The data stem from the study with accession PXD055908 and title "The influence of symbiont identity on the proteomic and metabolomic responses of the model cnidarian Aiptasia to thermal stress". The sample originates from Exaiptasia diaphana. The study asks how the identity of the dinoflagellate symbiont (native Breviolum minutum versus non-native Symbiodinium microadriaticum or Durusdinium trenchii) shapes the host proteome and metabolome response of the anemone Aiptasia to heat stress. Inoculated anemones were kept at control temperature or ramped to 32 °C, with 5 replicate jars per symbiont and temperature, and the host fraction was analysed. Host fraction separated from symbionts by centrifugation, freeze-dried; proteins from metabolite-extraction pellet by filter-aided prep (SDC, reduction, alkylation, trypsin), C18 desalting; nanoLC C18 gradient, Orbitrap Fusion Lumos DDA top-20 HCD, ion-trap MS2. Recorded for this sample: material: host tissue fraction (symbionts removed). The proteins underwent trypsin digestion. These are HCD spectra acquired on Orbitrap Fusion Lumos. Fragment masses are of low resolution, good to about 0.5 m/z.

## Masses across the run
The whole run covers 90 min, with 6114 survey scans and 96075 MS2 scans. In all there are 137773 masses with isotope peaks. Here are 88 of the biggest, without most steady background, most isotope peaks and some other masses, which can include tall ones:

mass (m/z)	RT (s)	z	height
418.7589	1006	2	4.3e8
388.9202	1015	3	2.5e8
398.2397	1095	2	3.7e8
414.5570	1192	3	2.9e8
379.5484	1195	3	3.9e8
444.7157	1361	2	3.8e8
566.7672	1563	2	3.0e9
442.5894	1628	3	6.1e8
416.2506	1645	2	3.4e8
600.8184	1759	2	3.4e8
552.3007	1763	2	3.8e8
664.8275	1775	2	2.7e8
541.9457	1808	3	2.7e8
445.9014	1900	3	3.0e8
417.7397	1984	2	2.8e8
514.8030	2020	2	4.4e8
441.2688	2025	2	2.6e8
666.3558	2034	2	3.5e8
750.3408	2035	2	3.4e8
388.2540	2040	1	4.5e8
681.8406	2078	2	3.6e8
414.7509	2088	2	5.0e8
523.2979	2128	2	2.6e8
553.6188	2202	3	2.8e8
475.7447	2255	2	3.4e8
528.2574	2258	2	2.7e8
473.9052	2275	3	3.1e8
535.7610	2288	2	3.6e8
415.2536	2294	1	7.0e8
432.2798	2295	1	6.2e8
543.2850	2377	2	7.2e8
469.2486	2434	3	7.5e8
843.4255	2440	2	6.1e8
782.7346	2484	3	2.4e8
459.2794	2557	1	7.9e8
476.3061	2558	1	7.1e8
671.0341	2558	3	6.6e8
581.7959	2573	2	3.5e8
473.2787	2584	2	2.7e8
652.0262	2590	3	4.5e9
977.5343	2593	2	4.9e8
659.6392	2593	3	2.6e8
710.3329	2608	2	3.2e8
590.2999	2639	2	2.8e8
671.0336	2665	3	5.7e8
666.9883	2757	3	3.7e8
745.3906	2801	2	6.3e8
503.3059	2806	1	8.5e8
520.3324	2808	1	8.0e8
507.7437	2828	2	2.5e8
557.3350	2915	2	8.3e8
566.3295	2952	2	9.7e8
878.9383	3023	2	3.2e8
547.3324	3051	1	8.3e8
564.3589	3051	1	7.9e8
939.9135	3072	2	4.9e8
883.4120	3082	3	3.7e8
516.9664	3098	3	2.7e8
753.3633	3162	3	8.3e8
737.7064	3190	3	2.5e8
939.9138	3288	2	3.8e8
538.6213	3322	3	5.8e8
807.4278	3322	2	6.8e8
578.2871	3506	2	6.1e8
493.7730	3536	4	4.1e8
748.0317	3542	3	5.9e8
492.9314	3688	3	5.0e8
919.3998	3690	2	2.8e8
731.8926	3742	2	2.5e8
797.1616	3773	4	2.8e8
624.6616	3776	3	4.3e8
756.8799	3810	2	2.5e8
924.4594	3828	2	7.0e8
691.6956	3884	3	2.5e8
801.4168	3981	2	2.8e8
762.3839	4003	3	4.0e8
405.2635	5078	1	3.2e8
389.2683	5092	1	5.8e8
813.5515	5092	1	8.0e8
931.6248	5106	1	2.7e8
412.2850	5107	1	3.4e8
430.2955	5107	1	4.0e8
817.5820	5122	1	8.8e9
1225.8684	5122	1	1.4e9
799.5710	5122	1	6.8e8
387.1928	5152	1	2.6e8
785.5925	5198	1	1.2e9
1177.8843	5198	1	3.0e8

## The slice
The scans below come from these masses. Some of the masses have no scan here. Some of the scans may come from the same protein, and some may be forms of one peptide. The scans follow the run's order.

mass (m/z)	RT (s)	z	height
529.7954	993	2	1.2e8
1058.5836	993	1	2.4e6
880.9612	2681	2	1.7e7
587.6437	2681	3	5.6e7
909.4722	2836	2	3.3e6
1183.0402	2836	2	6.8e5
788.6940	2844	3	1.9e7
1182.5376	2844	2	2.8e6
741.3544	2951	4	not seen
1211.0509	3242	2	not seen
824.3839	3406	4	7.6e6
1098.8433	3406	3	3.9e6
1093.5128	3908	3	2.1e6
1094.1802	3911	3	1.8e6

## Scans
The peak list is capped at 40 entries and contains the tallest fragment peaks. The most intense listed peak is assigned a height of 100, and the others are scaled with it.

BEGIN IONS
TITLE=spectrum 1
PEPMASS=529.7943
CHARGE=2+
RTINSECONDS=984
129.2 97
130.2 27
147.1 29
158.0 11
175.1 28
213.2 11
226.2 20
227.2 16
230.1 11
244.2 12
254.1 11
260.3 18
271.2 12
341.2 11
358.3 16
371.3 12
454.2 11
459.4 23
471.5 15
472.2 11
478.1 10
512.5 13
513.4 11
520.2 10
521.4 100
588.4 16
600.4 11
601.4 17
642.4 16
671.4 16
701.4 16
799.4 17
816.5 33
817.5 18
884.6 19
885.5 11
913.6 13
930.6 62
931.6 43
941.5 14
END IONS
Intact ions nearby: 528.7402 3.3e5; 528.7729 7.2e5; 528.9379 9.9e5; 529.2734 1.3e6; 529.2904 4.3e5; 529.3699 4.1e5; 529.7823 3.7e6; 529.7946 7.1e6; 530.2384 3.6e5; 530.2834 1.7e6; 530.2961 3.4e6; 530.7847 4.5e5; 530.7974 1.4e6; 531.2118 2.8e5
Peak identities: 129.2: y(1)-H2O+; 147.1: y(1)+; 226.2: b(2)-NH3+; 230.1: y(4)++; 260.3: y(2)+; 341.2: b(3)-NH3+; 358.3: b(3)+; 371.3: y(3)-NH3+; 454.2: b(4)-NH3+; 459.4: y(4)+; 588.4: y(5)+; 600.4: b(5)+; 671.4: b(6)+; 701.4: y(6)+; 799.4: b(7)+; 816.5: y(7)+; 817.5: y(7)+ M+1; 884.6: a(8)+; 930.6: y(8)+; 931.6: y(8)+ M+1
Proposed peptide: KNDLEAQLK
Est. probability: 99%
From: Myosin heavy chain (A0A913XA98)

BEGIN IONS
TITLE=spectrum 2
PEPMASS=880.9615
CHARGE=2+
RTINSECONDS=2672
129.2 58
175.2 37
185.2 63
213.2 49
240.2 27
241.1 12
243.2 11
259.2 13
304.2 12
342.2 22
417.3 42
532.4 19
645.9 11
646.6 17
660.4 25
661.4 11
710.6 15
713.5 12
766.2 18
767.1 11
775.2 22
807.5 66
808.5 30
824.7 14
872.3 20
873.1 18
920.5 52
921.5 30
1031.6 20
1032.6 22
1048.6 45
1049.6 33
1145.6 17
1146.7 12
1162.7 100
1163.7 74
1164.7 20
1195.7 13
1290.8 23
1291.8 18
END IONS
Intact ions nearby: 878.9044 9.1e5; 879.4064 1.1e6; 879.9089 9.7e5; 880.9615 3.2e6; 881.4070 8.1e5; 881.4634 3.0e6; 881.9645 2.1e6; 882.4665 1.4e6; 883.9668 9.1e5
Peak identities: 175.2: y(1)+; 185.2: a(2)+; 213.2: b(2)+; 304.2: y(2)+; 342.2: b(3)+; 417.3: y(3)+; 532.4: y(4)+; 645.9: y(10)++; 660.4: y(5)+; 661.4: y(5)+ M+1; 710.6: y(11)++; 713.5: b(6)+; 766.2: y(12)-H2O++; 775.2: y(12)++; 807.5: y(6)+; 808.5: y(6)+ M+1; 824.7: y(13)++; 872.3: precursor-H2O++; 920.5: y(7)+; 921.5: y(7)+ M+1; 1031.6: y(8)-NH3+; 1048.6: y(8)+; 1049.6: y(8)+ M+1; 1145.6: y(9)-NH3+; 1146.7: y(9)-NH3+ M+1; 1162.7: y(9)+; 1163.7: y(9)+ M+1; 1290.8: y(10)+; 1291.8: y(10)+ M+1
Proposed peptide: LVEEKNQLFQDLER
Est. probability: 99%
From: Myosin heavy chain (A0A913XA98)

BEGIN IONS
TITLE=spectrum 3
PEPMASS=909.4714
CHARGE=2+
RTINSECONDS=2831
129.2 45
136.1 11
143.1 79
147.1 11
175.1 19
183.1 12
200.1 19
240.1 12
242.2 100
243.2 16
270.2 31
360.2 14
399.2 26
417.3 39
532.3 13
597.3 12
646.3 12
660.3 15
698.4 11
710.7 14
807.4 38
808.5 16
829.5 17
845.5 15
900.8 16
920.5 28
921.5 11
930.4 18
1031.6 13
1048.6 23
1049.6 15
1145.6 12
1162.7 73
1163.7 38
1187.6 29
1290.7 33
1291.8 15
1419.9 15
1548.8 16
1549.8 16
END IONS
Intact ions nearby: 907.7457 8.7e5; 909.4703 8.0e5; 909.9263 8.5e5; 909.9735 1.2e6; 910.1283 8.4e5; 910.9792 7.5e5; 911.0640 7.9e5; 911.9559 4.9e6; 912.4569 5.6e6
Relative to scan 2, this peptide measures about 57.02 Da heavier. Shared peaks include that scan's y(4)+, y(5)+, y(6)+, y(7)+, y(8)+, y(9)+, y(10)+ and y(11)++. Shifted by that mass: scan 2's b(2)+ to 270.2, b(3)+ to 399.2.
Peak identities: 143.1: a(1)+; 175.1: y(1)+; 242.2: a(2)+; 270.2: b(2)+; 399.2: b(3)+; 417.3: y(3)+; 532.3: y(4)+; 660.3: y(5)+; 710.7: y(11)++; 807.4: y(6)+; 808.5: y(6)+ M+1; 900.8: precursor-H2O++; 920.5: y(7)+; 921.5: y(7)+ M+1; 1031.6: y(8)-NH3+; 1048.6: y(8)+; 1049.6: y(8)+ M+1; 1145.6: y(9)-NH3+; 1162.7: y(9)+; 1163.7: y(9)+ M+1; 1290.7: y(10)+; 1291.8: y(10)+ M+1; 1419.9: y(11)+; 1548.8: y(12)+; 1549.8: y(12)+ M+1
Proposed peptide: (cam)-LVEEKNQLFQDLER
Est. probability: 65%
From: Myosin heavy chain (A0A913XA98), if the peptide is right

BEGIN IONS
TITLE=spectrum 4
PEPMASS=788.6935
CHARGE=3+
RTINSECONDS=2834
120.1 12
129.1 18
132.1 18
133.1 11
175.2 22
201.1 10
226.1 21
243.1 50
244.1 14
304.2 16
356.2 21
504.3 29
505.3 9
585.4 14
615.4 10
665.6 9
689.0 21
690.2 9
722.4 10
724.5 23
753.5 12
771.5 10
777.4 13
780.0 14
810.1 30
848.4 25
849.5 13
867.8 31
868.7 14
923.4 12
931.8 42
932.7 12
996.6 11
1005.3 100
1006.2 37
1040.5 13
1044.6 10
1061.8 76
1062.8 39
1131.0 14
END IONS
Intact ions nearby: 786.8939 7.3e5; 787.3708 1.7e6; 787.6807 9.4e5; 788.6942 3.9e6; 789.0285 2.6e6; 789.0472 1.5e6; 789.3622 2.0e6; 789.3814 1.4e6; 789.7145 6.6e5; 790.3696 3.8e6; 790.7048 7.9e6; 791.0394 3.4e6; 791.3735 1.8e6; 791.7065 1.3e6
Peak identities: 120.1: immonium F; 175.2: y(1)+; 226.1: b(2)-NH3+; 243.1: b(2)+; 304.2: y(2)+; 356.2: b(3)+; 504.3: y(4)+; 505.3: y(4)+ M+1; 689.0: y(12)++; 753.5: y(13)++; 777.4: y(7)+; 810.1: y(14)++; 848.4: y(8)+; 849.5: y(8)+ M+1; 867.8: y(15)++; 931.8: y(16)++; 1005.3: y(17)++; 1061.8: y(18)++
Proposed peptide: NQLFQDLEREQDASADAEER
Est. probability: 99%
From: Myosin heavy chain (A0A913XA98)

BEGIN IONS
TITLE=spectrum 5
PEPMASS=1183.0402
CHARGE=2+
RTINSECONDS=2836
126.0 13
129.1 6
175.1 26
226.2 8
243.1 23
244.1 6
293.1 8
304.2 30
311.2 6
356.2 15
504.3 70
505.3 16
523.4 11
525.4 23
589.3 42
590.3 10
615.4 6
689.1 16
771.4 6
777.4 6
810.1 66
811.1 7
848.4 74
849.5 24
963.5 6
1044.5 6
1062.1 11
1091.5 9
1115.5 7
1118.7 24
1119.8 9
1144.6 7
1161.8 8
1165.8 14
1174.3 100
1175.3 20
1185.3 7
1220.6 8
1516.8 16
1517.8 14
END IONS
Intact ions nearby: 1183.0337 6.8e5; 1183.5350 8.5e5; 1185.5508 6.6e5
Peak identities: 175.1: y(1)+; 226.2: b(2)-NH3+; 243.1: b(2)+; 304.2: y(2)+; 356.2: b(3)+; 504.3: y(4)+; 505.3: y(4)+ M+1; 689.1: y(12)++; 777.4: y(7)+; 810.1: y(14)++; 848.4: y(8)+; 849.5: y(8)+ M+1; 963.5: y(9)+; 1091.5: y(10)+; 1144.6: b(9)+; 1220.6: y(11)+; 1516.8: b(12)+; 1517.8: b(12)+ M+1
Proposed peptide: NQLFQDLEREQDASADAEER as its M+1 isotope
Est. probability: 99%
From: Myosin heavy chain (A0A913XA98)

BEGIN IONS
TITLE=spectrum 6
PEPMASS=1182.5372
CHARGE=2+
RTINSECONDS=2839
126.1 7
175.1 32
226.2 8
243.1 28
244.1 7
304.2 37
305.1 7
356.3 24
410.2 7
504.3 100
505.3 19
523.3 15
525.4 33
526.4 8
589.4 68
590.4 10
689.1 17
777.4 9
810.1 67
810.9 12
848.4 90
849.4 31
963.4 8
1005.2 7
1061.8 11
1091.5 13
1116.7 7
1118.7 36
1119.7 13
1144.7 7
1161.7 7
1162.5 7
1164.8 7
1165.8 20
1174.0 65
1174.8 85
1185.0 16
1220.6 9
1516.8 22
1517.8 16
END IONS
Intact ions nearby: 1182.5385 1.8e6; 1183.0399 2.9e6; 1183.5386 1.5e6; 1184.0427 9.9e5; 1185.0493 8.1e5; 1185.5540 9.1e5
The same neutral mass as scan 4, in a different charge state and at about the same time. The peaks in common include that scan's y(2)+, y(4)+, y(7)+, y(8)+, y(12)++, y(14)++, y(17)++ and y(18)++.
Peak identities: 175.1: y(1)+; 226.2: b(2)-NH3+; 243.1: b(2)+; 304.2: y(2)+; 356.3: b(3)+; 504.3: y(4)+; 505.3: y(4)+ M+1; 689.1: y(12)++; 777.4: y(7)+; 810.1: y(14)++; 848.4: y(8)+; 849.4: y(8)+ M+1; 963.4: y(9)+; 1005.2: y(17)++; 1061.8: y(18)++; 1091.5: y(10)+; 1116.7: a(9)+; 1144.7: b(9)+; 1174.0: precursor-H2O++; 1220.6: y(11)+; 1516.8: b(12)+; 1517.8: b(12)+ M+1
Proposed peptide: NQLFQDLEREQDASADAEER
Est. probability: 99%
From: Myosin heavy chain (A0A913XA98)

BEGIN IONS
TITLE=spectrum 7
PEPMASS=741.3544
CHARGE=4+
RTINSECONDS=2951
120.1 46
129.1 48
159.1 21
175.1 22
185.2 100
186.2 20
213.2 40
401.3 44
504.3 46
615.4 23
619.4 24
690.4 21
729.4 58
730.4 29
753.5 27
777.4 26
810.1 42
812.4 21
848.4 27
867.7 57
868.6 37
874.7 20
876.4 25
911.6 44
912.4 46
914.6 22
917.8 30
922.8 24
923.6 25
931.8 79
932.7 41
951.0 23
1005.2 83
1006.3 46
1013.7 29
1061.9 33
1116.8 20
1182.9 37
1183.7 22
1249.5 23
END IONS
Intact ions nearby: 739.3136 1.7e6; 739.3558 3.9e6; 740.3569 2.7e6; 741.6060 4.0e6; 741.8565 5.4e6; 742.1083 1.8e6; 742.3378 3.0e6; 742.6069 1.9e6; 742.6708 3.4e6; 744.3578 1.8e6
Relative to scan 6, the neutral mass is about 598.33 Da heavier. The peaks in common include that scan's y(1)+, y(4)+, y(7)+, y(8)+, y(14)++, y(17)++ and y(18)++.
Peak identities: 120.1: immonium F; 175.1: y(1)+; 185.2: a(2)+; 213.2: b(2)+; 504.3: y(4)+; 615.4: b(10)++; 619.4: y(5)+; 690.4: y(6)+; 729.4: b(12)++; 753.5: y(13)++; 777.4: y(7)+; 810.1: y(14)++; 848.4: y(8)+; 867.7: y(15)++; 874.7: y(22)+++; 917.8: y(23)+++; 922.8: y(16)-H2O++ or y(16)-NH3++; 931.8: y(16)++; 1005.2: y(17)++; 1061.9: y(18)++; 1116.8: y(19)-H2O++; 1182.9: y(20)++
Proposed peptide: LVEEKNQLFQDLEREQDASADAEER
Est. probability: 99%
From: Myosin heavy chain (A0A913XA98)

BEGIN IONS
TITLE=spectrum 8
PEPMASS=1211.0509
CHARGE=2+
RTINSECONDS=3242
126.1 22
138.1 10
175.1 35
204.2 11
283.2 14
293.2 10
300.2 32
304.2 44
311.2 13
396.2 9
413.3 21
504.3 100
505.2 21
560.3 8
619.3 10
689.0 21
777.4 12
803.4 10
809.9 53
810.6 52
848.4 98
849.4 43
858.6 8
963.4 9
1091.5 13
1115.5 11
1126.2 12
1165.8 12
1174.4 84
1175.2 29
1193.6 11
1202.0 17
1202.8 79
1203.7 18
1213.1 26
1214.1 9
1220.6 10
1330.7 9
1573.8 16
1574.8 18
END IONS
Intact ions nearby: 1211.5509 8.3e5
Relative to scan 6, this peptide measures about 57.03 Da heavier. The peaks in common include scan 6's y(4)+, y(7)+, y(8)+, y(9)+, y(10)+, y(11)+, y(12)++ and y(14)++. Shifted by that mass: that scan's b(2)+ to 300.2, b(3)+ to 413.3, b(12)+ to 1573.8.
Peak identities: 175.1: y(1)+; 283.2: b(2)-NH3+; 300.2: b(2)+; 304.2: y(2)+; 396.2: b(3)-NH3+; 413.3: b(3)+; 504.3: y(4)+; 505.2: y(4)+ M+1; 560.3: b(4)+; 619.3: y(5)+; 689.0: y(12)++; 777.4: y(7)+; 803.4: b(6)+; 809.9: y(14)++; 848.4: y(8)+; 849.4: y(8)+ M+1; 858.6: y(15)-H2O++; 963.4: y(9)+; 1091.5: y(10)+; 1202.0: precursor-H2O++; 1220.6: y(11)+; 1330.7: b(10)+; 1573.8: b(12)+; 1574.8: b(12)+ M+1
Proposed peptide: (cam)-NQLFQDLEREQDASADAEER
Est. probability: 55%
From: Myosin heavy chain (A0A913XA98), if the peptide is right

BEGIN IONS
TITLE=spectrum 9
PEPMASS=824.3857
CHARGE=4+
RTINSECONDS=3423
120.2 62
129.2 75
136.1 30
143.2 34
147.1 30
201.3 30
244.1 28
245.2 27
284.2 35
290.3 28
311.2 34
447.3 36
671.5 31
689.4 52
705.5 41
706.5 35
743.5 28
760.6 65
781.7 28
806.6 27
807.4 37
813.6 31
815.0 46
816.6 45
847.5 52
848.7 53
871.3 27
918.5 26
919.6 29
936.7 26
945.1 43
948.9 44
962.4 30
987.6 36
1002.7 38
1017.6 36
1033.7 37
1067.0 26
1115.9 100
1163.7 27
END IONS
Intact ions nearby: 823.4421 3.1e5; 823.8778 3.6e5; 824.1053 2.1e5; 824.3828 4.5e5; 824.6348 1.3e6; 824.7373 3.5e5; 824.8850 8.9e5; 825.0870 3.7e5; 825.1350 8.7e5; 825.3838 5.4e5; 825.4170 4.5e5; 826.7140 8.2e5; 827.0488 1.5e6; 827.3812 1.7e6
Peak identities: 129.2: y(1)-H2O+; 147.1: y(1)+; 447.3: y(4)+; 671.5: b(6)+; 689.4: y(6)+; 743.5: y(7)-NH3+; 760.6: y(7)+; 847.5: y(8)+; 918.5: y(9)+; 945.1: b(16)++; 1002.7: b(17)++; 1033.7: y(10)+; 1067.0: b(18)++
Proposed peptide: KNDLEAQLKEM(ox)SDQLEDEEDASAELSNVK
Est. probability: 90%
From: Myosin heavy chain (A0A913XA98)

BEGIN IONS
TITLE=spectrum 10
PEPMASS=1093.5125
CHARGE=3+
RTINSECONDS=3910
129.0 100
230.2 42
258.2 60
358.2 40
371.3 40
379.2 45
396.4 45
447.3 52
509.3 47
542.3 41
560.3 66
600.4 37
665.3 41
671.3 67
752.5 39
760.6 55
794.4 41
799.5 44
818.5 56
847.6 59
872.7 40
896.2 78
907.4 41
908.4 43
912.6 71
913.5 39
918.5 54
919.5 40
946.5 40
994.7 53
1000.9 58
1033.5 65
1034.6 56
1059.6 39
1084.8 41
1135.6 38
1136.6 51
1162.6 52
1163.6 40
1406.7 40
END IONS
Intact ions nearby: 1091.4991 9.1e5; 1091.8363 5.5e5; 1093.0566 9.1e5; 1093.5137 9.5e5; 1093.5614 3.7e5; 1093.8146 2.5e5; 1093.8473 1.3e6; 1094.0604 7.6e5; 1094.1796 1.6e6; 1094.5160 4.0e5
Against scan 9, this peptide measures about 16.00 Da lighter. Shared peaks include scan 9's b(6)+, y(4)+, y(7)+, y(8)+, y(9)+ and y(10)+. Moved by the same mass, divided by the ion's charge: that scan's b(17)++ to 994.7.
Peak identities: 358.2: b(3)+; 447.3: y(4)+; 560.3: y(5)+; 600.4: b(5)+; 671.3: b(6)+; 760.6: y(7)+; 799.5: b(7)+; 847.6: y(8)+; 872.7: b(15)++; 907.4: b(24)+++; 912.6: b(8)+; 913.5: b(8)+ M+1; 918.5: y(9)+; 919.5: y(9)+ M+1; 946.5: y(17)++; 994.7: b(17)++; 1033.5: y(10)+; 1162.6: y(11)+; 1163.6: y(11)+ M+1; 1406.7: y(13)+
Proposed peptide: KNDLEAQLKEMSDQLEDEEDASAELSNVK
Est. probability: 99%
From: Myosin heavy chain (A0A913XA98)

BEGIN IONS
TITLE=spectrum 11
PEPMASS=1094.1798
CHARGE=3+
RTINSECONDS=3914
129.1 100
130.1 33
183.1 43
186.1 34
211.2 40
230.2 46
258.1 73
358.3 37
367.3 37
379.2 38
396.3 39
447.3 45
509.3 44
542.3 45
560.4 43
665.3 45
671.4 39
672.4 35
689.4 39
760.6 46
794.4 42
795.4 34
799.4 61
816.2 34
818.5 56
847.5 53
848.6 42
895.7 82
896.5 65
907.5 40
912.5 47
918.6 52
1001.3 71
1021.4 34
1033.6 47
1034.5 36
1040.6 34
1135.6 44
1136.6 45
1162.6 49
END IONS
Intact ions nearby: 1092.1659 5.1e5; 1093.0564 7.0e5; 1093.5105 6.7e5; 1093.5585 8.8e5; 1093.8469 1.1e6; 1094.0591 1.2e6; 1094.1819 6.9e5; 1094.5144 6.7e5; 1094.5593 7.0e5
Peak identities: 129.1: y(1)-H2O+; 358.3: b(3)+; 447.3: y(4)+; 560.4: y(5)+; 671.4: b(6)+; 689.4: y(6)+; 760.6: y(7)+; 799.4: b(7)+; 816.2: b(14)++; 847.5: y(8)+; 907.5: b(24)+++; 912.5: b(8)+; 918.6: y(9)+; 1033.6: y(10)+; 1034.5: y(10)+ M+1; 1040.6: b(9)+; 1162.6: y(11)+
Proposed peptide: KNDLEAQLKEMSDQLEDEEDASAELSNVK as its M+2 isotope
Est. probability: 99%
From: Myosin heavy chain (A0A913XA98)

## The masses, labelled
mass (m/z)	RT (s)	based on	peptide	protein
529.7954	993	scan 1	KNDLEAQLK	Myosin heavy chain (A0A913XA98)
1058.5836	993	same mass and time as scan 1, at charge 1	KNDLEAQLK	Myosin heavy chain (A0A913XA98)
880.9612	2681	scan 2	LVEEKNQLFQDLER	Myosin heavy chain (A0A913XA98)
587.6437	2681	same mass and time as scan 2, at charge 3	LVEEKNQLFQDLER	Myosin heavy chain (A0A913XA98)
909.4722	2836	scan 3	(cam)-LVEEKNQLFQDLER (uncertain)	Myosin heavy chain (A0A913XA98), if the peptide is right
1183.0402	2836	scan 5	NQLFQDLEREQDASADAEER as its M+1 isotope	Myosin heavy chain (A0A913XA98)
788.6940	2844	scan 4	NQLFQDLEREQDASADAEER	Myosin heavy chain (A0A913XA98)
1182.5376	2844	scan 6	NQLFQDLEREQDASADAEER	Myosin heavy chain (A0A913XA98)
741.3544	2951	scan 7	LVEEKNQLFQDLEREQDASADAEER	Myosin heavy chain (A0A913XA98)
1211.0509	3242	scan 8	(cam)-NQLFQDLEREQDASADAEER (uncertain)	Myosin heavy chain (A0A913XA98), if the peptide is right
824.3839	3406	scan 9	KNDLEAQLKEM(ox)SDQLEDEEDASAELSNVK	Myosin heavy chain (A0A913XA98)
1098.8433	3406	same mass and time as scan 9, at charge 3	KNDLEAQLKEM(ox)SDQLEDEEDASAELSNVK	Myosin heavy chain (A0A913XA98)
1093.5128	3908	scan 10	KNDLEAQLKEMSDQLEDEEDASAELSNVK	Myosin heavy chain (A0A913XA98)
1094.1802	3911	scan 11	KNDLEAQLKEMSDQLEDEEDASAELSNVK as its M+2 isotope	Myosin heavy chain (A0A913XA98)

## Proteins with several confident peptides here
- Scans 1, 2, 4, 5, 6, 7, 9, 10 and 11: 5 peptides of Myosin heavy chain (A0A913XA98). These scans cover residues 866-890 and 898-926 of its 1944 residues. Scans 3 and 8 may belong here too.